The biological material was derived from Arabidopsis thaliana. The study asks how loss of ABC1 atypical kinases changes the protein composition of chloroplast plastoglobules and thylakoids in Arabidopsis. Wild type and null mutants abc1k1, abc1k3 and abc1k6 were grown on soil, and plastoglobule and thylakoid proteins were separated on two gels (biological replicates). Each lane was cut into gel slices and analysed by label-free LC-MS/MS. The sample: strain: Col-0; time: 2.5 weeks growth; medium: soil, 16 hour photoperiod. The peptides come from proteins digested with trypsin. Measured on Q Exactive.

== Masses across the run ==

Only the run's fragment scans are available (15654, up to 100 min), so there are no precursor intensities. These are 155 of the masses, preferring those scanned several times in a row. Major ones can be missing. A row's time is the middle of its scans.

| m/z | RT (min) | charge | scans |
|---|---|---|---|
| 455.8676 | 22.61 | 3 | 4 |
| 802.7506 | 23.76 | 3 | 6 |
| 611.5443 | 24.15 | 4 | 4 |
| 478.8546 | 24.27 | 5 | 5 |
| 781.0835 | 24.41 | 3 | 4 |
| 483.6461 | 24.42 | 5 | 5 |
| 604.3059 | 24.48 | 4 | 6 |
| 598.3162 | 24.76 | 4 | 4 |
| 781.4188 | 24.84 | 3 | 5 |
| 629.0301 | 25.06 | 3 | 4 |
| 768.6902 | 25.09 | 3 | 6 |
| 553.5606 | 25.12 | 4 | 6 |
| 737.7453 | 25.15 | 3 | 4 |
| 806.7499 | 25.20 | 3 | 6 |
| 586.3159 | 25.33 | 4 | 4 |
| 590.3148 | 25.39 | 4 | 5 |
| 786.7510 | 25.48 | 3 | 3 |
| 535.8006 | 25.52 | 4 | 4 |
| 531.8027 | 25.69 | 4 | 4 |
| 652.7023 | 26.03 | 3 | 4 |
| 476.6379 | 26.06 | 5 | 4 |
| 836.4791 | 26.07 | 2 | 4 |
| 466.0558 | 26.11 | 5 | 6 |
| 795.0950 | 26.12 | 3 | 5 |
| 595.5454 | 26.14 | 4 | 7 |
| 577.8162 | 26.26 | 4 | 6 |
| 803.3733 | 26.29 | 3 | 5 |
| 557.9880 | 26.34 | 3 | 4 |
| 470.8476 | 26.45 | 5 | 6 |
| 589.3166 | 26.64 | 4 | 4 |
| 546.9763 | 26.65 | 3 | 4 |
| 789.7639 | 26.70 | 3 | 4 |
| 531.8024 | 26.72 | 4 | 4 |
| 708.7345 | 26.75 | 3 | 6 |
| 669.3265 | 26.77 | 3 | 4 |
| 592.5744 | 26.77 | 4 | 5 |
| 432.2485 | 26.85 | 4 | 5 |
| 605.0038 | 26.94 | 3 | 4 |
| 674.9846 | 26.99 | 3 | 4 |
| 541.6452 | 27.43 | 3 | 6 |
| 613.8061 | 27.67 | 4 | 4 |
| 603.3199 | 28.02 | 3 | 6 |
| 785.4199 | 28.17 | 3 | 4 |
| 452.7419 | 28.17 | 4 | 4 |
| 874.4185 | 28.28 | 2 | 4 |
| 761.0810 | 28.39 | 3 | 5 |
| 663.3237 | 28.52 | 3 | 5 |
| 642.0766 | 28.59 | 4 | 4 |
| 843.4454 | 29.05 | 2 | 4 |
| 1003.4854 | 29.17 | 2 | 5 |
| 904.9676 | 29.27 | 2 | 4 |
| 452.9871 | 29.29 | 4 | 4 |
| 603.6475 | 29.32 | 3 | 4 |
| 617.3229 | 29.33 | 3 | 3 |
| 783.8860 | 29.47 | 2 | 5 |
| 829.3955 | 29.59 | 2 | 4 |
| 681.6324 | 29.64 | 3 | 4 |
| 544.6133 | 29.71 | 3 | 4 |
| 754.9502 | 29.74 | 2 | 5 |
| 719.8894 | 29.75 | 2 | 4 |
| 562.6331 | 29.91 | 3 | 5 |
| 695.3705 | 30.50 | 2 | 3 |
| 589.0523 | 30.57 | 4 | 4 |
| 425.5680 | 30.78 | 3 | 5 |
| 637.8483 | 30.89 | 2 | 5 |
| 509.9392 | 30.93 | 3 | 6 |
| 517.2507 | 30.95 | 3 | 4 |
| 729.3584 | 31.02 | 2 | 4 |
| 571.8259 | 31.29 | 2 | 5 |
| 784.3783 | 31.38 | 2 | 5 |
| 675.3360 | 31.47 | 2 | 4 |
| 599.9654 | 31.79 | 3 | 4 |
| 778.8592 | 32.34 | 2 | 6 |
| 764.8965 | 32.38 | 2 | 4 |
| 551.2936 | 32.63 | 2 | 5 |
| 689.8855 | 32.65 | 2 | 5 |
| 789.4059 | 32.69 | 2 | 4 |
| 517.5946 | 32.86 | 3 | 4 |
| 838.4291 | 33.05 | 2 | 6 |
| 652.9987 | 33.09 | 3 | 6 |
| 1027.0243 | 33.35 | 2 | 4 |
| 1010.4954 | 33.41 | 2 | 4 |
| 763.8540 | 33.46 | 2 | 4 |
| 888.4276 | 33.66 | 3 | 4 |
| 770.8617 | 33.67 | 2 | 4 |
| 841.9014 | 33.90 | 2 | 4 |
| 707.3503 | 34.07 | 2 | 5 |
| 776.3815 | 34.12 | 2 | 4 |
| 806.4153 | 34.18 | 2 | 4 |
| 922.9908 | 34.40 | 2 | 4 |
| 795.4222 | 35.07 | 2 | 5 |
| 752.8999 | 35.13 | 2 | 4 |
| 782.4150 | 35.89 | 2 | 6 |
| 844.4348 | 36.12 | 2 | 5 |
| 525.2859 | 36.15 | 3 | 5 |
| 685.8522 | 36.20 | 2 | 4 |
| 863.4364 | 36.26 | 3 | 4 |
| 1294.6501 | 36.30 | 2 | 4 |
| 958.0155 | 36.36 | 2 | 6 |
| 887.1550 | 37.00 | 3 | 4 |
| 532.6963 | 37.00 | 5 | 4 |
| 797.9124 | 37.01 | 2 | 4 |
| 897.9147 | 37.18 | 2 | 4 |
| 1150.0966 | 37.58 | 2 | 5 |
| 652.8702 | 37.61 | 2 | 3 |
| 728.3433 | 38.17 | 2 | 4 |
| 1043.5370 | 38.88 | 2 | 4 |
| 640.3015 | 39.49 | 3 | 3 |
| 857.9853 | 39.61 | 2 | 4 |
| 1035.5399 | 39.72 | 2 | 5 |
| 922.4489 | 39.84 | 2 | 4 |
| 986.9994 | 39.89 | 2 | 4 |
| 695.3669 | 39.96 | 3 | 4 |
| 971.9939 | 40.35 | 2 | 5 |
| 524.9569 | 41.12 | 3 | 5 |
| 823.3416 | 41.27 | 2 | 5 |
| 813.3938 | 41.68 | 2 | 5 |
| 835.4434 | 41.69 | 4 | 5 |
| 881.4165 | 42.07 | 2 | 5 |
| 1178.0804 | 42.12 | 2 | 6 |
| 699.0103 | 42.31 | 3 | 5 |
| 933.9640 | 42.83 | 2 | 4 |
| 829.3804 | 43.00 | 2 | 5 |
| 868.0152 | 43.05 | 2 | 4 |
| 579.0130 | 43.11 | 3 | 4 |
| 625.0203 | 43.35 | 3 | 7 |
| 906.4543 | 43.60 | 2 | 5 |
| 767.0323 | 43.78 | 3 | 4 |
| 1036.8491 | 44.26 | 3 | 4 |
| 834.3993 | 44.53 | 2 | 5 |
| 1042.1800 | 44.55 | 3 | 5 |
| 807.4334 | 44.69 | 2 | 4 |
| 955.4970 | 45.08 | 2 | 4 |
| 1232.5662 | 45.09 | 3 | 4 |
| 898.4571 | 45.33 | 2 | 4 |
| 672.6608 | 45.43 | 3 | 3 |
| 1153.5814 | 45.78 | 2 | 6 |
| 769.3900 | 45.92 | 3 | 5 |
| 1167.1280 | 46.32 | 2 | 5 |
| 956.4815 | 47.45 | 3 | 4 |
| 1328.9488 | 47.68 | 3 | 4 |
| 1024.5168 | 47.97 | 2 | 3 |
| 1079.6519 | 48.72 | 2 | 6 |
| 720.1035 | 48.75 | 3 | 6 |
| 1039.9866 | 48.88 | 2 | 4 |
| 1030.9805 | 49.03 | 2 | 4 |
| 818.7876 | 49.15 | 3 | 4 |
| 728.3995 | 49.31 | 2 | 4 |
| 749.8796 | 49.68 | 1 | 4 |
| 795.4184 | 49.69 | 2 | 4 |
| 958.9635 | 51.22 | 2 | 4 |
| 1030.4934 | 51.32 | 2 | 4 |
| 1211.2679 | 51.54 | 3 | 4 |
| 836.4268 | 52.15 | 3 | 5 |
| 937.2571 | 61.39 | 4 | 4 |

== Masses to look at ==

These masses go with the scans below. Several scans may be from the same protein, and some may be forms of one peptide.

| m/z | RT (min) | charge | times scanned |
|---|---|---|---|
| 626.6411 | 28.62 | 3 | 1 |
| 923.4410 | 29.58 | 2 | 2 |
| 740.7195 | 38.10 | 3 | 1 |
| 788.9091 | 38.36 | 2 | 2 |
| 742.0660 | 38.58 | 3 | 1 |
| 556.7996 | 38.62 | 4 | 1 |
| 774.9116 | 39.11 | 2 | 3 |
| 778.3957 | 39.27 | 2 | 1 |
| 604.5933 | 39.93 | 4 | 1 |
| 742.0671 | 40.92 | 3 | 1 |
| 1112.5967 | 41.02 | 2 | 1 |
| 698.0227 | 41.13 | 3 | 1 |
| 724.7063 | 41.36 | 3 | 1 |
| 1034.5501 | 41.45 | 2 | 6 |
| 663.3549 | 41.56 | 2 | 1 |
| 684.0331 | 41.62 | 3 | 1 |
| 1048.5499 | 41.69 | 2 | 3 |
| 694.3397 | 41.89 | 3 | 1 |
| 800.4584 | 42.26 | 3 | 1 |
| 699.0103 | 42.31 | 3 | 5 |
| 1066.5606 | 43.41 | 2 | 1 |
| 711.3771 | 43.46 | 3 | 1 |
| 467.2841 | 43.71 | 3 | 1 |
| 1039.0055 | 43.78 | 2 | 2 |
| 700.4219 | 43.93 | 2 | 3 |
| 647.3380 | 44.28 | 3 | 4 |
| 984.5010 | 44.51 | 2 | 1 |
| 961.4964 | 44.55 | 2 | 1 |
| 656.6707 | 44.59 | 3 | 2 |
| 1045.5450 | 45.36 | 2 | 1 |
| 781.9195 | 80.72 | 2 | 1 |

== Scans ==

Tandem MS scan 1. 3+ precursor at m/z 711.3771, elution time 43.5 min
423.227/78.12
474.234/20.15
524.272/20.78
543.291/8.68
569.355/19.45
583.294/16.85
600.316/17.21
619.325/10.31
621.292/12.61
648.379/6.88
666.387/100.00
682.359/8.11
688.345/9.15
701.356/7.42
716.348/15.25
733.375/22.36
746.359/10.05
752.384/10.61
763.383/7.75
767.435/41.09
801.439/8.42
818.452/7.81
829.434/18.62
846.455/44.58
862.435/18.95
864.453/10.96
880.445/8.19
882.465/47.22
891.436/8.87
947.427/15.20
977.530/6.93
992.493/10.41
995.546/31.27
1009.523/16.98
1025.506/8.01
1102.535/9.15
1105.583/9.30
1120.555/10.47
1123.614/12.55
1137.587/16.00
Fragment annotation:
y6: 666.387
internal PPLD: 423.227
y8: 882.465
b8: 846.455
y7: 767.435
y9: 995.546
b7: 733.375
b8-17: 829.434
b9: 1009.523
b10: 1137.587
b7-17: 716.348
y10: 1123.614
y8-18: 864.453
b10-17: 1120.555
b9-17: 992.493
b6: 619.325
y10-18: 1105.583
y9-18: 977.530
y6-18: 648.379
Assignment: FVGPAFNLYQLDTPPLDPK
Confidence in the match: 90%
Source protein: Transmembrane protein (Q8LDU3)

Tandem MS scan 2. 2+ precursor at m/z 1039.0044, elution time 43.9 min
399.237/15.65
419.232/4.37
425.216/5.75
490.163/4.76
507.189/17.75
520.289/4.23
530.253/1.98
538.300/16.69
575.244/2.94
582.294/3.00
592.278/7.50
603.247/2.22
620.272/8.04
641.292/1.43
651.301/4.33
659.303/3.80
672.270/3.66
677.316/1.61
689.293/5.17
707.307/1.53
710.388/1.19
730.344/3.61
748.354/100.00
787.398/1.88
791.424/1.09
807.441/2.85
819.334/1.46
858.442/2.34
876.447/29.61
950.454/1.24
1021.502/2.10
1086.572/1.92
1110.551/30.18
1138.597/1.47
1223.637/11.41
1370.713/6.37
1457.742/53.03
Fragment annotation:
y7: 748.354
y13: 1457.742
y10: 1110.551
y8: 876.447
b4: 507.189
y11: 1223.637
b5: 620.272
a5: 592.278
y12: 1370.713
b6-18: 689.293
b4-17: 490.163
internal SFIA: 419.232
y6: 651.301
internal PPSFTE: 659.303
y7-18: 730.344
y8-18: 858.442
b5-17: 603.247
y9-18: 1021.502
b6: 707.307
Assignment: QVQC(triox)ISFIAYKPPSFTEA
Confidence in the match: 35%
Source protein: Ribulose bisphosphate carboxylase small subunit 2B, chloroplastic (RBCS-2B, P10797) (or a close relative), if the peptide is right

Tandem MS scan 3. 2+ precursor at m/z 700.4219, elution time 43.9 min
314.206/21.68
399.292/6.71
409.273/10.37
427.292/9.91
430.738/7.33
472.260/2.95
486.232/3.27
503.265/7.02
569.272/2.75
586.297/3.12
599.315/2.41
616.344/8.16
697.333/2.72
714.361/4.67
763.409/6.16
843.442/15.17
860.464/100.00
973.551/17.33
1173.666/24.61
Fragment annotation:
y7: 860.464
y10: 1173.666
b3: 314.206
y8: 973.551
y7-17: 843.442
b4: 427.292
y5: 616.344
y7^2: 430.738
y4: 503.265
y6: 763.409
internal PFLNNQ: 714.361
y4-17: 486.232
internal PFLNN: 586.297
internal PFLN: 472.260
y5-17: 599.315
Assignment: ILSLLPFLNNQK
Confidence in the match: 99%
Source protein: Small ribosomal subunit protein bS18c (rps18, P56807)

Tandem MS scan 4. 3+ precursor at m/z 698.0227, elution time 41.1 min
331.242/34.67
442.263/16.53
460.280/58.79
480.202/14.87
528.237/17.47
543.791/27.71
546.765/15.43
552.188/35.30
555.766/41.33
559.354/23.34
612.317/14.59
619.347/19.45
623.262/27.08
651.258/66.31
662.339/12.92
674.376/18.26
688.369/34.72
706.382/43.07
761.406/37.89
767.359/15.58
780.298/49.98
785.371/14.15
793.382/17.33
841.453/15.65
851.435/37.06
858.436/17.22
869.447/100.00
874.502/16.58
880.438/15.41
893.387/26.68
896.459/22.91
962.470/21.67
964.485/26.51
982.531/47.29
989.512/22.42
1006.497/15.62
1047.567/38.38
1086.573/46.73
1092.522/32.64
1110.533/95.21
Fragment annotation:
b7: 869.447
y10: 1110.533
internal PD(al)LSDV: 651.258
y4: 460.280
b8: 982.531
b6: 706.382
y10^2: 555.766
y7: 761.406
b7-18: 851.435
internal PD(al)LSD: 552.188
b6-18: 688.369
y3: 331.242
y10-18: 1092.522
b17-18^2: 964.485
y5: 559.354
b5: 619.347
y6: 674.376
y8: 874.502
y4-18: 442.263
a7: 841.453
b13^2: 767.359
y10-18^2: 546.765
y11^2: 612.317
Assignment: KFETLSYLPDLSDVELAK, carrying an aluminium ion in place of three protons (+23.958 Da) at an undetermined site
Confidence in the match: 90%
Source protein: Ribulose bisphosphate carboxylase small subunit 2B, chloroplastic (RBCS-2B, P10797) (or a close relative)

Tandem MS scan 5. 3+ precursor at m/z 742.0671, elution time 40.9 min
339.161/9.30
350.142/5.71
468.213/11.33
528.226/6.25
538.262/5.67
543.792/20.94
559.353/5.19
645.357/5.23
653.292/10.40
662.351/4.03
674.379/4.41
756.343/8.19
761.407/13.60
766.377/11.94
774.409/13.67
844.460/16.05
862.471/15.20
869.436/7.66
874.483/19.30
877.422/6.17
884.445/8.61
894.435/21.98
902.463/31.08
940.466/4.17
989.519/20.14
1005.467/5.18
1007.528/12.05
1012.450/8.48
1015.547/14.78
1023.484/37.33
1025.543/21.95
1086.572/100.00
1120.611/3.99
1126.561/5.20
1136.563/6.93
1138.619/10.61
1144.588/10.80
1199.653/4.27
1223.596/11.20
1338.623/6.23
Fragment annotation:
y10: 1086.572
b8: 1025.543
y10^2: 543.792
y9: 989.519
y8: 874.483
b7-18: 844.460
b7: 862.471
y7: 761.407
b8-18: 1007.528
b9: 1138.619
y5: 559.353
y6: 674.379
y11: 1199.653
b5: 662.351
b9-18: 1120.611
Assignment: KK(fo)FETLSYLPDLSDVELAK
Confidence in the match: 45%
Other possibilities: K(fo)KFETLSYLPDLSDVELAK - 25%; (fo)-KKFETLSYLPDLSDVELAK - 10%
Too few site-determining ions to place the modification firmly.
Source protein: Ribulose bisphosphate carboxylase small subunit 2B, chloroplastic (RBCS-2B, P10797) (or a close relative)

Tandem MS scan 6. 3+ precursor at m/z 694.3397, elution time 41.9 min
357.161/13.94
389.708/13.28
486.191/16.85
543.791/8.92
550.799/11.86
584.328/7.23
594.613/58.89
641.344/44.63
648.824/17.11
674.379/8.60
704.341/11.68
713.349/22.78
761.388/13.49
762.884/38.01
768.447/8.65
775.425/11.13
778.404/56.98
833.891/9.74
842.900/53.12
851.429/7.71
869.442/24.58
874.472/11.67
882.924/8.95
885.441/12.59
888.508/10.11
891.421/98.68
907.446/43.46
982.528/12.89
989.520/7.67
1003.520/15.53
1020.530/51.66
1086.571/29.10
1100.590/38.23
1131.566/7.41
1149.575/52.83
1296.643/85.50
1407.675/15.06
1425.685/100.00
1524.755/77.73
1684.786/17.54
Fragment annotation:
y11: 1425.685
y14^2: 891.421
y10: 1296.643
y12: 1524.755
y6: 778.404
y13^2: 842.900
y9: 1149.575
y8: 1020.530
y5: 641.344
y7: 907.446
y12^2: 762.884
y11^2: 713.349
y13: 1684.786
y10^2: 648.824
y11-18: 1407.675
internal PC(cam)V: 357.161
y6^2: 389.708
y11-18^2: 704.341
y13-18^2: 833.891
y9-18: 1131.566
y4: 584.328
Assignment: WIPC(cam)VEFELEHGFVYR
Confidence in the match: 99%
Source protein: Ribulose bisphosphate carboxylase small subunit 2B, chloroplastic (RBCS-2B, P10797) (or a close relative)
Probably co-isolated: KFETLSYLPDLTDVELAK (3+), giving y6 674.379, y7 775.425, b7 869.442, y8 888.508, b8 982.528, y10 1100.590

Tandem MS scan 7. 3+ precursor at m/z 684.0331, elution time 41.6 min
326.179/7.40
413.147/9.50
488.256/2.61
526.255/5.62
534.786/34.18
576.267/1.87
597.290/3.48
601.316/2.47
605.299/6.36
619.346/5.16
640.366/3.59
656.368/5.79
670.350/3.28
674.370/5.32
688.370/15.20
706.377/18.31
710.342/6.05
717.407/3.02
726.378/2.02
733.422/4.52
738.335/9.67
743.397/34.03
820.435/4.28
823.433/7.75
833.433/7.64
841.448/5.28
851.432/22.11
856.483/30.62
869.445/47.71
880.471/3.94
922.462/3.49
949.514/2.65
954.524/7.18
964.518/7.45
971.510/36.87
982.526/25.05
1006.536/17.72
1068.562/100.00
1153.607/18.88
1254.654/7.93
Fragment annotation:
y10: 1068.562
b7: 869.445
y9: 971.510
y10^2: 534.786
y7: 743.397
y8: 856.483
b8: 982.526
b7-18: 851.432
b6: 706.377
b6-18: 688.370
y15^2: 823.433
b8-18: 964.518
y6: 656.368
a7: 841.448
b5: 619.346
b4-18: 488.256
y7-17: 726.378
Assignment: KFETLSYLPDLSD(-h2o)VELAK
Confidence in the match: 45%
Other possibilities: KFETLSYLPDLS(-h2o)DVELAK - 30%; KFETLSYLPDLSDVE(-h2o)LAK - 10%
Too few site-determining ions to place the modification firmly.
Source protein: Ribulose bisphosphate carboxylase small subunit 2B, chloroplastic (RBCS-2B, P10797) (or a close relative)

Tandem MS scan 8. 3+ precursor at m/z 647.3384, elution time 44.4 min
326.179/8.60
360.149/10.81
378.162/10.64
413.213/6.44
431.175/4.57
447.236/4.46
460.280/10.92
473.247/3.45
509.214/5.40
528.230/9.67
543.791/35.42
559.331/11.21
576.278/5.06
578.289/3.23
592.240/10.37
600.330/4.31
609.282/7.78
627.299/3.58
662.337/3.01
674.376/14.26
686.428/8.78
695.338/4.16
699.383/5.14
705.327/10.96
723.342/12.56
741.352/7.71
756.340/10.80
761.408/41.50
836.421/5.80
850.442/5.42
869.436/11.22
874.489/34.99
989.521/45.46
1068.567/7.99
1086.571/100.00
Relative to scan 4, this peptide measures about 152.05 Da lighter. Recurring here: scan 4's y4, y6, y7 and y8.
Fragment annotation:
y10: 1086.571
y9: 989.521
y7: 761.408
y10^2: 543.791
y8: 874.489
y6: 674.376
b6-18: 723.342
y4: 460.280
b3: 378.162
internal PDLSD: 528.230
y10-18: 1068.567
b6: 741.352
b7-18: 836.421
y11^2: 600.330
internal PDLSDV: 627.299
b4-18: 473.247
b5: 578.289
Assignment: FETLSYLPDLSDVELAK
Confidence in the match: 99%
Source protein: Ribulose bisphosphate carboxylase small subunit 2B, chloroplastic (RBCS-2B, P10797) (or a close relative)

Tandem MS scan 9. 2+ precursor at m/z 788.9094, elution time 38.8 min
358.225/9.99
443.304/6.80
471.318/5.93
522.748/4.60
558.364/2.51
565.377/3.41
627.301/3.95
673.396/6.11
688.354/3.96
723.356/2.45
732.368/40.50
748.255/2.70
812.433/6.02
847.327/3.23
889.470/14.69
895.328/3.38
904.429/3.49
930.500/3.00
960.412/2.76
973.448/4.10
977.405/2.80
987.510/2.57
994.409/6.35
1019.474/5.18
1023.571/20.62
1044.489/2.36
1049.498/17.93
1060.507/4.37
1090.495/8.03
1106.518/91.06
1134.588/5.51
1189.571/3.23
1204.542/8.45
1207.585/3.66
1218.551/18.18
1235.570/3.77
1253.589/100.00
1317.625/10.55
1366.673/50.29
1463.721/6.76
Fragment annotation:
y11: 1253.589
y10: 1106.518
y12: 1366.673
y13^2: 732.368
b11: 1218.551
y9: 1049.498
y8: 889.470
b12: 1317.625
b10: 1090.495
y13: 1463.721
y6: 673.396
b6: 688.354
y11^2: 627.301
y11-18: 1235.570
b8: 904.429
y5: 558.364
y13-18^2: 723.356
Assignment: LPLFGC(cam)TDS(fo)AQVLK
Confidence in the match: 90%
Source protein: Ribulose bisphosphate carboxylase small subunit 2B, chloroplastic (RBCS-2B, P10797) (or a close relative)

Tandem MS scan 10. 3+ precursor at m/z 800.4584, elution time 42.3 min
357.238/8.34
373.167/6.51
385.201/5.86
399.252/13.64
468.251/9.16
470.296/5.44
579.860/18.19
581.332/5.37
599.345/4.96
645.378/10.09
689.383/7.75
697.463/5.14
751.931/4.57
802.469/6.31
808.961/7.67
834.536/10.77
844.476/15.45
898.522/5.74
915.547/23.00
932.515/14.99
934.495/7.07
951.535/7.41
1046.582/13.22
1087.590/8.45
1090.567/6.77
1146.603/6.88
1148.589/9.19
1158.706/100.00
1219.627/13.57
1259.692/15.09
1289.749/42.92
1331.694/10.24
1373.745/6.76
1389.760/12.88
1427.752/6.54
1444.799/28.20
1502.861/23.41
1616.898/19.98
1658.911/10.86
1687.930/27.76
Fragment annotation:
y10: 1158.706
y11: 1289.749
y16: 1687.930
y14: 1502.861
y15: 1616.898
y10^2: 579.860
y16^2: 844.476
y7: 834.536
y11^2: 645.378
internal PNIHNL: 689.383
y15^2: 808.961
y18^2: 951.535
b6-18: 581.332
y6: 697.463
b6: 599.345
y14^2: 751.931
Assignment: LLGDVTIANGGVMPNIHNLLLPK
Confidence in the match: 90%
Source protein: Histone H2A.6 (RAT5, Q9LD28) (or a close relative)

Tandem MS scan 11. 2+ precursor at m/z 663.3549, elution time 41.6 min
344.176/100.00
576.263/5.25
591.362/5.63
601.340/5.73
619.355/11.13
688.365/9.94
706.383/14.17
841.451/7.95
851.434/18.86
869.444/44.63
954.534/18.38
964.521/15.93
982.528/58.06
Against scan 4, the neutral mass is about 766.35 Da lighter. Shared peaks include that scan's b5, b6, b7 and b8. Moved by the same mass: scan 4's y10 to 344.176 (y3 here).
Fragment annotation:
y3: 344.176
b8: 982.528
b7: 869.444
b7-18: 851.434
a8: 954.534
b8-18: 964.521
b6: 706.383
b5: 619.355
b6-18: 688.365
a7: 841.451
b5-18: 601.340
Assignment: KFETLSYLPDL
Confidence in the match: 90%
Source protein: Ribulose bisphosphate carboxylase small subunit 2B, chloroplastic (RBCS-2B, P10797) (or a close relative)

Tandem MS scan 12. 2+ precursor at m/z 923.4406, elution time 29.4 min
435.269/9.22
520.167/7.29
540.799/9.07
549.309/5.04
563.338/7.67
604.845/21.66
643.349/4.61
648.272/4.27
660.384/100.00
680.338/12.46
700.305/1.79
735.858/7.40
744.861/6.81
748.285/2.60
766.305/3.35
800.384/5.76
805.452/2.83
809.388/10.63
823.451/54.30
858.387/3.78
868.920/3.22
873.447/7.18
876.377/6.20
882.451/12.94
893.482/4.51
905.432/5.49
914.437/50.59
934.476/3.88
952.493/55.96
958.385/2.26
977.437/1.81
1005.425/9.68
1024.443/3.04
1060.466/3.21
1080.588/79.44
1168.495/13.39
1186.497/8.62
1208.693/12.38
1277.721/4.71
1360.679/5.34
Fragment annotation:
y6: 660.384
y9: 1080.588
y8: 952.493
y7: 823.451
prec-18^2: 914.437
y10^2: 604.845
b9-18: 1168.495
y11^2: 680.338
y10: 1208.693
y13^2: 809.388
b8-18: 1005.425
y3: 435.269
y9^2: 540.799
b9: 1186.497
y5: 563.338
y12-18^2: 735.858
y12^2: 744.861
b7-18: 876.377
y13-18^2: 800.384
internal KKEY: 549.309
y6-17: 643.349
y8-18: 934.476
b6: 766.305
b6-18: 748.285
Assignment: EVEEC(triox)KKEYPGAFIR
Confidence in the match: 90%
Source protein: Ribulose bisphosphate carboxylase small subunit 2B, chloroplastic (RBCS-2B, P10797) (or a close relative)

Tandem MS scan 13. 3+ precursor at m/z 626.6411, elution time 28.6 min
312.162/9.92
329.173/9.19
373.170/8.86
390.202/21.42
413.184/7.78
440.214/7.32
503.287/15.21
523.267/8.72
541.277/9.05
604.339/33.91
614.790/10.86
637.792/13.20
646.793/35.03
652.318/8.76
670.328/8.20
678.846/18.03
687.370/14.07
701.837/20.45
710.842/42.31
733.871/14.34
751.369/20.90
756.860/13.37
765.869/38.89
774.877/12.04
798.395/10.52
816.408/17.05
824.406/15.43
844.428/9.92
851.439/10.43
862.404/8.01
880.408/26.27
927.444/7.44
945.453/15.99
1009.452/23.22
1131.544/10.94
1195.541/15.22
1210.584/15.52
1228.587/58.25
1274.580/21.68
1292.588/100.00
Fragment annotation:
y10: 1292.588
y10-64: 1228.587
y11^2: 710.842
y12-18^2: 765.869
y10^2: 646.793
y5: 604.339
y7: 880.408
y8: 1009.452
b10: 1274.580
y3: 390.202
y6: 751.369
y11-18^2: 701.837
y11-64^2: 678.846
y7-64: 816.408
y8-64: 945.453
b10-64: 1210.584
y13^2: 824.406
y9: 1195.541
y4: 503.287
y6-64: 687.370
b10^2: 637.792
y12^2: 774.877
y9-64: 1131.544
b7-18: 851.439
b3-18: 312.162
internal KPWE: 541.277
y3-17: 373.170
y7-18: 862.404
internal PWE: 413.184
b4-18: 440.214
Assignment: ETVQKPWEEM(ox)TLNEK
Confidence in the match: 99%
Source protein: Transmembrane protein (Q8LDU3)

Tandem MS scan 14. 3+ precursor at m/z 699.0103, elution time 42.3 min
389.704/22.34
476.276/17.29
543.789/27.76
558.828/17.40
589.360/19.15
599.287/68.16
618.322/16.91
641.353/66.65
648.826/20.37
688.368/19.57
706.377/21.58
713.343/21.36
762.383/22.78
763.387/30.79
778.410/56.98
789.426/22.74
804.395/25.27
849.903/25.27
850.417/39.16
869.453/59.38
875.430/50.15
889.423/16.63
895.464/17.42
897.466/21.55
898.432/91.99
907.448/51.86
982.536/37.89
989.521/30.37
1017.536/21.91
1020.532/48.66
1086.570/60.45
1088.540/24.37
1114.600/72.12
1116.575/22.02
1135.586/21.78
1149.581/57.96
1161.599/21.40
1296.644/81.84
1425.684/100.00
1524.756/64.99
Relative to scan 6, this peptide measures about 14.01 Da heavier. The peaks in common include scan 6's y7, y8, y9, y10, y10^2, y11, y11^2 and y12. Moved by the same mass, divided by the ion's charge: scan 6's y13^2 to 849.903, y14^2 to 898.432.
Fragment annotation:
y11: 1425.684
y14^2: 898.432
y10: 1296.644
y14^3: 599.287
y5: 641.353
y12: 1524.756
y9: 1149.581
y6: 778.410
y7: 907.448
y8: 1020.532
y13^2: 849.903
y6^2: 389.704
y11^2: 713.343
y10^2: 648.826
y7-18: 889.423
Assignment: WIPC(pam)VEFELEHGFVYR
Confidence in the match: 90%
Source protein: Ribulose bisphosphate carboxylase small subunit 2B, chloroplastic (RBCS-2B, P10797) (or a close relative)

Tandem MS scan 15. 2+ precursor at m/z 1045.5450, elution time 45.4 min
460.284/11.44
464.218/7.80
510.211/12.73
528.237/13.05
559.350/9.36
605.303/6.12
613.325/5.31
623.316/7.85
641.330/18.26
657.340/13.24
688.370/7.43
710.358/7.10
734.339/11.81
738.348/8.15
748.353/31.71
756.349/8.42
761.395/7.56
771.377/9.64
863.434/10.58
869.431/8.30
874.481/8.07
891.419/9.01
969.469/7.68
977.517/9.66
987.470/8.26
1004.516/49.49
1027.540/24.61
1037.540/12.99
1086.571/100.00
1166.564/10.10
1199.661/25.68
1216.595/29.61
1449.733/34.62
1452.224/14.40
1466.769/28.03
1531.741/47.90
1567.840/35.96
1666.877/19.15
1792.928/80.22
Fragment annotation:
y10: 1086.571
b8: 1004.516
b13: 1531.741
y13: 1449.733
b10: 1216.595
y11: 1199.661
b5: 641.330
y6-17: 657.340
b4: 528.237
y4: 460.284
a7: 863.434
y5: 559.350
b7: 891.419
b8-17: 987.470
y8: 874.481
b5-18: 623.316
y7: 761.395
b6-18: 710.358
Assignment: KFETLSYLPDLSDVELAK, carrying a sodium ion in place of a proton (+21.982 Da) at an undetermined site
Confidence in the match: 40%
Source protein: Ribulose bisphosphate carboxylase small subunit 2B, chloroplastic (RBCS-2B, P10797) (or a close relative), if the peptide is right

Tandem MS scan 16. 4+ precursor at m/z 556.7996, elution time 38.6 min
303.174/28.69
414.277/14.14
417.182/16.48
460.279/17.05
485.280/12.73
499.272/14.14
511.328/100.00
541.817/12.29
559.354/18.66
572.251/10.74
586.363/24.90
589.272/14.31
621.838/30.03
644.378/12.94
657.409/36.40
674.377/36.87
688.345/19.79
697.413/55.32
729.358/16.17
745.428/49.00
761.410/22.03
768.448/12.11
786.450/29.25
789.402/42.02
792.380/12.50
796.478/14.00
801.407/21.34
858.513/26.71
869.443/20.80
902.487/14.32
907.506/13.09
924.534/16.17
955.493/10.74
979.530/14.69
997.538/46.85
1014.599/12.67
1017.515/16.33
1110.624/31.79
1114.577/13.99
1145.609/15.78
Fragment annotation:
b8: 997.538
y7: 789.402
y6: 674.377
b9: 1110.624
y4: 460.279
y9: 1017.515
b8-18: 979.530
y8: 902.487
b8^2: 499.272
y10: 1114.577
Assignment: KKFETLSYLPDLS(fo)DVELAK
Confidence in the match: 40%
Source protein: Ribulose bisphosphate carboxylase small subunit 2B, chloroplastic (RBCS-2B, P10797) (or a close relative), if the peptide is right

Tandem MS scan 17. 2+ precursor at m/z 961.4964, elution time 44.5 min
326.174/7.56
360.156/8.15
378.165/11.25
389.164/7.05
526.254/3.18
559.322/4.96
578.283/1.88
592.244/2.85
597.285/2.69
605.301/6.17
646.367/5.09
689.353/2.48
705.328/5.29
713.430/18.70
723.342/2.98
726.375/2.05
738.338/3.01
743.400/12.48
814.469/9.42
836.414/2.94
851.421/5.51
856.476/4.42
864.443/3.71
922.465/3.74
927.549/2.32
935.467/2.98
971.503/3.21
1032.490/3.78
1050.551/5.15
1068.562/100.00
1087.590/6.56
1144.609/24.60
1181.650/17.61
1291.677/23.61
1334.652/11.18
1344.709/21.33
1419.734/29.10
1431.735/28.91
Relative to scan 8, the neutral mass is about 18.02 Da lighter. The peaks in common include that scan's b3 and b5. Moved by the same mass: scan 8's y7 to 743.400, y8 to 856.476, y9 to 971.503, y10 to 1068.562.
Fragment annotation:
y10: 1068.562
y13: 1431.735
y12: 1344.709
y11: 1181.650
y7: 743.400
b3: 378.165
b3-18: 360.156
internal LPD: 326.174
y10-18: 1050.551
y8: 856.476
y9: 971.503
b6-18: 723.342
b7-18: 836.414
y7-17: 726.375
b5: 578.283
Assignment: FETLSYLPDLSD(-h2o)VELAK
Confidence in the match: 55%
Other possibilities: FETLSYLPDLS(-h2o)DVELAK - 20%; FETLSYLPDLSDVE(-h2o)LAK - 10%
Too few site-determining ions to place the modification firmly.
Source protein: Ribulose bisphosphate carboxylase small subunit 2B, chloroplastic (RBCS-2B, P10797) (or a close relative)

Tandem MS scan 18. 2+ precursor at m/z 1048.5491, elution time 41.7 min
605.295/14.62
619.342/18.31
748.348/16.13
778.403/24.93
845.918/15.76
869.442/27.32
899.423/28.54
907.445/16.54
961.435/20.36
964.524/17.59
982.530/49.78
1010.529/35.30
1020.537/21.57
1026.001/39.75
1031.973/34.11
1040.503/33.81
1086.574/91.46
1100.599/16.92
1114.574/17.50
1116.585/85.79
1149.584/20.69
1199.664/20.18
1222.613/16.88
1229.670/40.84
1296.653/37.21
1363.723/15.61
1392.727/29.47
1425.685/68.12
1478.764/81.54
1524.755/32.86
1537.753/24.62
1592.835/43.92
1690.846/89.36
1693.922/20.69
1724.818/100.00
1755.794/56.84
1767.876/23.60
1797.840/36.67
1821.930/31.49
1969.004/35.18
Fragment annotation:
b8: 982.530
b7: 869.442
b5: 619.342
b8-18: 964.524
y10: 1114.574
Assignment: KFETLSYLPDLSDVELAK(fo)
Confidence in the match: 20%
Other possibilities: KFETLS(fo)YLPDLSDVELAK - 10%
Too few site-determining ions to place the modification firmly.
Source protein: Ribulose bisphosphate carboxylase small subunit 2B, chloroplastic (RBCS-2B, P10797) (or a close relative), if the peptide is right

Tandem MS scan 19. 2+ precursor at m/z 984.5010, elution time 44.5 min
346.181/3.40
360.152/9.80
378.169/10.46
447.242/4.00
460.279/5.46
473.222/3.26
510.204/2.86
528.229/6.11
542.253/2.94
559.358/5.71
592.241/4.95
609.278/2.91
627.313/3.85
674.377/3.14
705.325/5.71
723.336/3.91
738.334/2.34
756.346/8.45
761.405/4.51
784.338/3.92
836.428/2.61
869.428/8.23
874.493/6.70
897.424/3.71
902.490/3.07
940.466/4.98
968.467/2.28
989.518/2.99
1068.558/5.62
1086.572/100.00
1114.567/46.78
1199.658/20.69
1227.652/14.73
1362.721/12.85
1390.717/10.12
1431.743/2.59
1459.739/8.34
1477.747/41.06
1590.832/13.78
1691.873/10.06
Compared with scan 8, the neutral mass is about 27.99 Da heavier. Recurring here: scan 8's b3, y4, y6, y7, y8, y9 and y10.
Fragment annotation:
y10: 1086.572
y13: 1477.747
y11: 1199.658
y14: 1590.832
y12: 1362.721
b3: 378.169
y15: 1691.873
y13-18: 1459.739
y8: 874.493
internal PDLSD: 528.229
y10-18: 1068.558
y4: 460.279
y7: 761.405
y6: 674.377
y9: 989.518
Assignment: FETLS(fo)YLPDLSDVELAK
Confidence in the match: 65%
Source protein: Ribulose bisphosphate carboxylase small subunit 2B, chloroplastic (RBCS-2B, P10797) (or a close relative), if the peptide is right

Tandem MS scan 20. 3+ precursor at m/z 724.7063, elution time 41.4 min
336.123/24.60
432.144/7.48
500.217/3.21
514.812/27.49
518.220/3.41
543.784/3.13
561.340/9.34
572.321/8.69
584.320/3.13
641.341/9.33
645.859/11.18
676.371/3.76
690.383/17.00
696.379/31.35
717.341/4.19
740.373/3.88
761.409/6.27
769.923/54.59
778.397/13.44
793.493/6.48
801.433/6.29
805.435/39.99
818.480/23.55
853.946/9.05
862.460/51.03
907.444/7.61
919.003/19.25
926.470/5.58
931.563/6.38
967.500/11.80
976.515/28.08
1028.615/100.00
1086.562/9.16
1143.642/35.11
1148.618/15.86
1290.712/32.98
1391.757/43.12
Fragment annotation: no ion series assigned
Assignment: no confident match

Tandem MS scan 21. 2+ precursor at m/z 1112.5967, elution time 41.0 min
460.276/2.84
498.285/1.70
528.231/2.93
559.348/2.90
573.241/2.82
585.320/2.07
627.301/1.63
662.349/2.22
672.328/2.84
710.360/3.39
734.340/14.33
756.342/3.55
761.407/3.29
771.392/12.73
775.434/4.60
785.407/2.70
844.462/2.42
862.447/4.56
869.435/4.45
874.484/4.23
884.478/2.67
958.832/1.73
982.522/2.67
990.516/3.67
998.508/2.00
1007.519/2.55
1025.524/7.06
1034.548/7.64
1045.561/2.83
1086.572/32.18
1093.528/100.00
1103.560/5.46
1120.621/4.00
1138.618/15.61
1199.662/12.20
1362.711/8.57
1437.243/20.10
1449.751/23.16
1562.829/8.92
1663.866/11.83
Compared with scan 8, the neutral mass is about 284.19 Da heavier. Recurring here: scan 8's y4, y7, y8 and y10. Moved by the same mass: that scan's b3 to 662.349 (b5 here), b6 to 1025.524 (b8 here).
Fragment annotation:
y10: 1086.572
y13: 1449.751
b9: 1138.618
y11: 1199.662
y15: 1663.866
y14: 1562.829
y12: 1362.711
y18^2: 1034.548
b8: 1025.524
b6: 775.434
y8: 874.484
b9-18: 1120.621
y7: 761.407
internal PDLSD: 528.231
y5: 559.348
y4: 460.276
b8-18: 1007.519
b7-18: 844.462
b5: 662.349
internal PDLSDV: 627.301
Assignment: (fo)-KKFETLSYLPDLSDVELAK
Confidence in the match: 60%
Other possibilities: K(fo)KFETLSYLPDLSDVELAK - 25%
Too few site-determining ions to place the modification firmly.
Source protein: Ribulose bisphosphate carboxylase small subunit 2B, chloroplastic (RBCS-2B, P10797) (or a close relative)

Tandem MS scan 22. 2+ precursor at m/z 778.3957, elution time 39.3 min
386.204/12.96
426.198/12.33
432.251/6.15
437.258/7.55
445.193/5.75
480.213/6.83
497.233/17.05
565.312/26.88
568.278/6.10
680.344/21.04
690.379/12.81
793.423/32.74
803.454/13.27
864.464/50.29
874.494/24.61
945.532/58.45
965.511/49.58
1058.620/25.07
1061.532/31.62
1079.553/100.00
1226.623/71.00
Fragment annotation:
y9: 1079.553
y10: 1226.623
y7: 864.464
y8: 965.511
y6: 793.423
y9-18: 1061.532
y4: 565.312
y5: 680.344
y3: 437.258
Assignment: SELFNTALDQYVR
Confidence in the match: 99%
Source protein: Trafficking protein particle complex subunit (At1g51160, A0A384KVJ5)

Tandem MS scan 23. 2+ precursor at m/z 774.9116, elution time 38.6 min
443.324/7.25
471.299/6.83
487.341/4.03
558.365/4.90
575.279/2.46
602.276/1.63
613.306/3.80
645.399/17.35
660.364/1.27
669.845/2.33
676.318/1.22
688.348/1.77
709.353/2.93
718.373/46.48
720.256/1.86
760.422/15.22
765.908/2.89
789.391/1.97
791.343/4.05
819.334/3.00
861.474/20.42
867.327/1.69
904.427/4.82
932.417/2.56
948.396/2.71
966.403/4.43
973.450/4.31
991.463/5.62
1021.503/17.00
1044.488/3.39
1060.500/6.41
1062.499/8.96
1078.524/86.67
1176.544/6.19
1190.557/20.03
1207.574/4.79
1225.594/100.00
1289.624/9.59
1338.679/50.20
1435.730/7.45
Against scan 9, the neutral mass is about 28.00 Da lighter. Recurring here: scan 9's b6, b8 and y5. Moved by the same mass: scan 9's b10 to 1062.499, b11 to 1190.557, b12 to 1289.624, y6 to 645.399, y8 to 861.474.
Fragment annotation:
y11: 1225.594
y10: 1078.524
y12: 1338.679
y13^2: 718.373
y8: 861.474
b11: 1190.557
y6: 645.399
y9: 1021.503
y7: 760.422
b12: 1289.624
b10: 1062.499
y13: 1435.730
b4: 471.299
b9: 991.463
y5: 558.365
b8: 904.427
y11-18: 1207.574
b9-18: 973.450
y11^2: 613.306
b10-18: 1044.488
prec-18^2: 765.908
y12^2: 669.845
b7: 789.391
b6: 688.348
internal PLFGC(cam)T: 676.318
Assignment: LPLFGC(cam)TDSAQVLK
Confidence in the match: 99%
Source protein: Ribulose bisphosphate carboxylase small subunit 2B, chloroplastic (RBCS-2B, P10797) (or a close relative)

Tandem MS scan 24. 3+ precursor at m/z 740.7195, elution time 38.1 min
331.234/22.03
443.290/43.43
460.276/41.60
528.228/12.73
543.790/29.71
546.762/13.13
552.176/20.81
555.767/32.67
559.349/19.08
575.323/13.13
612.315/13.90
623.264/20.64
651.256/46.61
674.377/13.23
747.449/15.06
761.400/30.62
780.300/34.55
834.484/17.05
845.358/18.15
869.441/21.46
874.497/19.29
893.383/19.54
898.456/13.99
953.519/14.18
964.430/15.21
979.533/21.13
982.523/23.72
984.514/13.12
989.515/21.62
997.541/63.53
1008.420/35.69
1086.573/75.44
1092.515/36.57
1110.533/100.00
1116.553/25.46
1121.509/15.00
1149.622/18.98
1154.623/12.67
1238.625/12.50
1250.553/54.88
Relative to scan 4, the neutral mass is about 128.09 Da heavier. The peaks in common include that scan's y4, y5, y6, y7, y8, y10, y10^2 and y11^2. Shifted by that mass: scan 4's b5 to 747.449 (b6 here), b6 to 834.484 (b7 here), b7 to 997.541 (b8 here).
Fragment annotation:
y10: 1110.533
b8: 997.541
internal PD(al)LSDV: 651.256
y4: 460.276
y10-18: 1092.515
y10^2: 555.767
y7: 761.400
y3: 331.234
b8-18: 979.533
y8: 874.497
y5: 559.349
b7: 834.484
b6: 747.449
y11^2: 612.315
y6: 674.377
y10-18^2: 546.762
Assignment: KKFETLSYLPDLSDVELAK plus an aluminium ion in place of three protons (+23.958 Da), site not determined
Confidence in the match: 90%
Source protein: Ribulose bisphosphate carboxylase small subunit 2B, chloroplastic (RBCS-2B, P10797) (or a close relative)

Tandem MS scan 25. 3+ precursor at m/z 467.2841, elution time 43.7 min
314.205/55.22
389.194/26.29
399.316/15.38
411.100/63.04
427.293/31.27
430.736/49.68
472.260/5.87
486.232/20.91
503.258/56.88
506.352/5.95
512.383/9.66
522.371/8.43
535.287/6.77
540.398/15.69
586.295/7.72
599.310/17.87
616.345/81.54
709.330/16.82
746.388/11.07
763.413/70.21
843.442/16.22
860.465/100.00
The same neutral mass as scan 3, in a different charge state and at about the same time. The peaks in common include that scan's b3, b4, y4, y5, y6, y7 and y7^2.
Fragment annotation:
y7: 860.465
y5: 616.345
y6: 763.413
y4: 503.258
b3: 314.205
y7^2: 430.736
b4: 427.293
y4-17: 486.232
y7-17: 843.442
y6-17: 746.388
b5-18: 522.371
internal PFLN: 472.260
Assignment: ILSLLPFLNNQK
Confidence in the match: 99%
Source protein: Small ribosomal subunit protein bS18c (rps18, P56807)

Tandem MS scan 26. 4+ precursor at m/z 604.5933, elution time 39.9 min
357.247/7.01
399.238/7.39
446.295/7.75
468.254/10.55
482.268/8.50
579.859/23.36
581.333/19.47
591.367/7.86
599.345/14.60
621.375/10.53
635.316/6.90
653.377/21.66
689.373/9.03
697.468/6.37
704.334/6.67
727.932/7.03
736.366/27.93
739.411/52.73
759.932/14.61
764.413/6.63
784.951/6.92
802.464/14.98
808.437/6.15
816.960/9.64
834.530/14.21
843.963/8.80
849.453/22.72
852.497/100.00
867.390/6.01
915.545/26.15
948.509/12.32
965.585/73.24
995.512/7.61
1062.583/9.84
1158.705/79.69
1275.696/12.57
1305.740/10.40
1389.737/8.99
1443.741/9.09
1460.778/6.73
Relative to scan 10, the neutral mass is about 15.99 Da heavier. Shared peaks include scan 10's b6, y6, y7, y10 and y10^2. Shifted by that mass, divided by the ion's charge: scan 10's y11 to 1305.740, y11^2 to 653.377, y14^2 to 759.932, y15^2 to 816.960.
Fragment annotation:
y10: 1158.705
y10^2: 579.859
y11^2: 653.377
b6-18: 581.333
y14^2: 759.932
b6: 599.345
y7: 834.530
y11-64^2: 621.375
y11: 1305.740
y15^2: 816.960
y16-17^2: 843.963
y14-64^2: 727.932
y3: 357.247
y15-64^2: 784.951
y6: 697.468
y15-17^2: 808.437
Assignment: LLGDVTIANGGVM(ox)PNIHNLLLPK
Confidence in the match: 90%
Source protein: Histone H2A.6 (RAT5, Q9LD28) (or a close relative)

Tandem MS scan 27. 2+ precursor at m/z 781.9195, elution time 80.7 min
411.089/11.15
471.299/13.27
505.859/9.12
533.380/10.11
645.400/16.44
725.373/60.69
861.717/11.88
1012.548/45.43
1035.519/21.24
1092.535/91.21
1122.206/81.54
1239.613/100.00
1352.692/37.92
Fragment annotation: no ion series assigned
Assignment: unidentified

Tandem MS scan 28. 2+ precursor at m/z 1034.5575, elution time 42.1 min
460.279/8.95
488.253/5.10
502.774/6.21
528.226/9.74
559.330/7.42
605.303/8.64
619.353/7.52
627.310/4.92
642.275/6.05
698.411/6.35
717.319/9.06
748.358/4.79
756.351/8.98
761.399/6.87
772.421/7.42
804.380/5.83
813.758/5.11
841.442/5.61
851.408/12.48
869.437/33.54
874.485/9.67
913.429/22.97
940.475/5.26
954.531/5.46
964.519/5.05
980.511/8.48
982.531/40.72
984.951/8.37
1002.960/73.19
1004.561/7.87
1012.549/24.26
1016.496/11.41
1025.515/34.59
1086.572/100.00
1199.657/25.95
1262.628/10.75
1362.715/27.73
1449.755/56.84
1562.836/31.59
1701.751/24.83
Against scan 4, the neutral mass is about 23.95 Da lighter. Shared peaks include that scan's b5, b7, b8, y4, y7 and y8. Moved by the same mass: that scan's y10 to 1086.572.
Fragment annotation:
y10: 1086.572
y13: 1449.755
b8: 982.531
b7: 869.437
y14: 1562.836
y12: 1362.715
y11: 1199.657
y8: 874.485
y4: 460.279
b5: 619.353
y7: 761.399
a8: 954.531
b4-18: 488.253
b8-18: 964.519
Assignment: KFETLSYLPDLSDVELAK
Confidence in the match: 90%
Source protein: Ribulose bisphosphate carboxylase small subunit 2B, chloroplastic (RBCS-2B, P10797) (or a close relative)

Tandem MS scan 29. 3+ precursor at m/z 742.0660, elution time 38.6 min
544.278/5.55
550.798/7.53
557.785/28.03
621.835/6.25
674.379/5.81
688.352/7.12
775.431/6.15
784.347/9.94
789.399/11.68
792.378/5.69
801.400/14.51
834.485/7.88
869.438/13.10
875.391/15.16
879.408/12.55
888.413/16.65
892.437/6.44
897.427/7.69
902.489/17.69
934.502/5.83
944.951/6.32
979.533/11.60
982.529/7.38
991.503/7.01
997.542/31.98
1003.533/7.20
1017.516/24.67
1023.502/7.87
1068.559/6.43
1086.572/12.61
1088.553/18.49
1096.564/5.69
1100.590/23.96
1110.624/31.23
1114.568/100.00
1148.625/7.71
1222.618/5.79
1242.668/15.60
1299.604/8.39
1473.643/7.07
Fragment annotation:
y10: 1114.568
b8: 997.542
b9: 1110.624
y10^2: 557.785
y9: 1017.516
y8: 902.489
y7: 789.399
b8-18: 979.533
b7: 834.485
y6: 674.379
y10-18: 1096.564
Assignment: KKFETLSYLPDLS(fo)DVELAK
Confidence in the match: 40%
Source protein: Ribulose bisphosphate carboxylase small subunit 2B, chloroplastic (RBCS-2B, P10797) (or a close relative), if the peptide is right

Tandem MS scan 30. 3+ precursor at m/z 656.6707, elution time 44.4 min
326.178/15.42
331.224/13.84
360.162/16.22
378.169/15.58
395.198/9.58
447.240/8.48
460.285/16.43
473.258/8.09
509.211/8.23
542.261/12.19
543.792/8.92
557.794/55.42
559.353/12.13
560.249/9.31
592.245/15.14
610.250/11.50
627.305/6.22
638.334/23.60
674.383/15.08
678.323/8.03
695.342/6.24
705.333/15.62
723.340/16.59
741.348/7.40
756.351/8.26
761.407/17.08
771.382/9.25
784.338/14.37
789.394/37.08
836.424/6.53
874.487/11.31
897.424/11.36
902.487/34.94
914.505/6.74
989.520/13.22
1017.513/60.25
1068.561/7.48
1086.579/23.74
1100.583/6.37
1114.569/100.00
Relative to scan 8, this peptide measures about 28.00 Da heavier. Shared peaks include scan 8's b3, b6, y4 and y6. Shifted by that mass, divided by the ion's charge: that scan's y7 to 789.394, y8 to 902.487, y9 to 1017.513, y10 to 1114.569, y10^2 to 557.794.
Fragment annotation:
y10: 1114.569
y9: 1017.513
y10^2: 557.794
y7: 789.394
y8: 902.487
b6-18: 723.340
y4: 460.285
b3-18: 360.162
b3: 378.169
y6: 674.383
y5: 559.353
y7^2: 395.198
y7-18: 771.382
b6: 741.348
b7-18: 836.424
Assignment: FETLSYLPDLS(fo)DVELAK
Confidence in the match: 90%
Source protein: Ribulose bisphosphate carboxylase small subunit 2B, chloroplastic (RBCS-2B, P10797) (or a close relative)

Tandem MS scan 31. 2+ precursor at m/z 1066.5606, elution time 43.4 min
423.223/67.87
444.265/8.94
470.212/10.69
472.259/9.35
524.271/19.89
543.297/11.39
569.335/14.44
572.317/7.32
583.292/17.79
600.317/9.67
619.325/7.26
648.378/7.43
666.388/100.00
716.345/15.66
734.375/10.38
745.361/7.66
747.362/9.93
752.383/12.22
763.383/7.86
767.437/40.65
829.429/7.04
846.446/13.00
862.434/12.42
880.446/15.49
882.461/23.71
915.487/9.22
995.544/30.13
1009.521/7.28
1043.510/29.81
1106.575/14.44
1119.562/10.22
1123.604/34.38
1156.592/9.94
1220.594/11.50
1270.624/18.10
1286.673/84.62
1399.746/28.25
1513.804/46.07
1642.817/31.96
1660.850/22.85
Same neutral mass as scan 1, at another charge and at about the same time. The peaks in common include that scan's b6, b8, b9, y6, y7, y8, y9 and y10.
Fragment annotation:
y6: 666.388
y11: 1286.673
y13: 1513.804
y7: 767.437
y10: 1123.604
b15-18: 1642.817
y9: 995.544
y12: 1399.746
y8: 882.461
b15: 1660.850
b7-17: 716.345
y5: 569.335
y10-17: 1106.575
b8: 846.446
internal PAFNL: 543.297
b10-18: 1119.562
b5: 472.259
a5: 444.265
y6-18: 648.378
b9: 1009.521
b6: 619.325
b8-17: 829.429
Assignment: FVGPAFNLYQLDTPPLDPK
Confidence in the match: 99%
Source protein: Transmembrane protein (Q8LDU3)

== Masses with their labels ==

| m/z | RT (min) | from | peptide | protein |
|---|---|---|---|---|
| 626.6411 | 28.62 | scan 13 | ETVQKPWEEM(ox)TLNEK | Transmembrane protein (Q8LDU3) |
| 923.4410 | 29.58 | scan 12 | EVEEC(triox)KKEYPGAFIR | RBCS-2B (or a close relative) |
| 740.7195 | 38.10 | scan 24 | KKFETLSYLPDLSDVELAK with an aluminium ion in place of three protons (+23.958 Da); the site is not settled | RBCS-2B (or a close relative) |
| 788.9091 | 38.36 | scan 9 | LPLFGC(cam)TDS(fo)AQVLK | RBCS-2B (or a close relative) |
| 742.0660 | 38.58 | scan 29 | KKFETLSYLPDLS(fo)DVELAK (only a guess) | RBCS-2B (or a close relative), if the peptide is right |
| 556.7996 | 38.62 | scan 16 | KKFETLSYLPDLS(fo)DVELAK (only a guess) | RBCS-2B (or a close relative), if the peptide is right |
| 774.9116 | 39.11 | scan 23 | LPLFGC(cam)TDSAQVLK | RBCS-2B (or a close relative) |
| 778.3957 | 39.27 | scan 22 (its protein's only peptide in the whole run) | SELFNTALDQYVR | Trafficking protein particle complex subunit (A0A384KVJ5) (rests on one peptide) |
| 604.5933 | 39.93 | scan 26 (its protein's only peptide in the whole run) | LLGDVTIANGGVM(ox)PNIHNLLLPK | RAT5 (or a close relative) (rests on one peptide) |
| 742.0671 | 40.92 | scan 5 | KK(fo)FETLSYLPDLSDVELAK (site uncertain) | RBCS-2B (or a close relative) |
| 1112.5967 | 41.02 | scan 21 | (fo)-KKFETLSYLPDLSDVELAK (site uncertain) | RBCS-2B (or a close relative) |
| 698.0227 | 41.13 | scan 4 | KFETLSYLPDLSDVELAK, carrying an aluminium ion in place of three protons (+23.958 Da) at an undetermined site | RBCS-2B (or a close relative) |
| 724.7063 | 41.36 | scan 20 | unassigned | - |
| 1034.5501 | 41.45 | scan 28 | KFETLSYLPDLSDVELAK | RBCS-2B (or a close relative) |
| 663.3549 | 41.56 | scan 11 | KFETLSYLPDL | RBCS-2B (or a close relative) |
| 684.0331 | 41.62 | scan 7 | KFETLSYLPDLSD(-h2o)VELAK (site uncertain) | RBCS-2B (or a close relative) |
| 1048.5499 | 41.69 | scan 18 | KFETLSYLPDLSDVELAK(fo) (only a guess) | RBCS-2B (or a close relative), if the peptide is right |
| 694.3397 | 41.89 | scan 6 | WIPC(cam)VEFELEHGFVYR | RBCS-2B (or a close relative) |
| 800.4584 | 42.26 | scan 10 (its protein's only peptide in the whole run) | LLGDVTIANGGVMPNIHNLLLPK | RAT5 (or a close relative) (rests on one peptide) |
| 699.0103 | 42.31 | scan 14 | WIPC(pam)VEFELEHGFVYR | RBCS-2B (or a close relative) |
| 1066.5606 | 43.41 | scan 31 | FVGPAFNLYQLDTPPLDPK | Transmembrane protein (Q8LDU3) |
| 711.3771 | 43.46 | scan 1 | FVGPAFNLYQLDTPPLDPK | Transmembrane protein (Q8LDU3) |
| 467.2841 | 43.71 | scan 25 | ILSLLPFLNNQK | rps18 |
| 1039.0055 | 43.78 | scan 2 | QVQC(triox)ISFIAYKPPSFTEA (only a guess) | RBCS-2B (or a close relative), if the peptide is right |
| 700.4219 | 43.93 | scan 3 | ILSLLPFLNNQK | rps18 |
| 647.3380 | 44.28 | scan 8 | FETLSYLPDLSDVELAK | RBCS-2B (or a close relative) |
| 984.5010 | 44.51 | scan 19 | FETLS(fo)YLPDLSDVELAK (uncertain) | RBCS-2B (or a close relative), if the peptide is right |
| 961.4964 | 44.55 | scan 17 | FETLSYLPDLSD(-h2o)VELAK (site uncertain) | RBCS-2B (or a close relative) |
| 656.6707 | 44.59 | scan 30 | FETLSYLPDLS(fo)DVELAK | RBCS-2B (or a close relative) |
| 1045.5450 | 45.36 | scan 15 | KFETLSYLPDLSDVELAK plus a sodium ion in place of a proton (+21.982 Da), site not determined (only a guess) | RBCS-2B (or a close relative), if the peptide is right |
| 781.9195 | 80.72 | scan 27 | unassigned | - |

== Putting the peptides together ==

- Scans 1, 13 and 31: 2 peptides of Transmembrane protein (Q8LDU3). These scans cover residues 86-100 and 135-153 of its 158 residues.
- Scans 4, 5, 6, 7, 8, 9, 11, 12, 14, 17, 21, 23, 24, 28 and 30: 7 peptides of Ribulose bisphosphate carboxylase small subunit 2B, chloroplastic (RBCS-2B, P10797). These scans cover residues 65-83, 93-108 and 127-155 of its 181 residues. Each could also come from a close relative. Scans 2, 15, 16, 18, 19 and 29 may belong here too.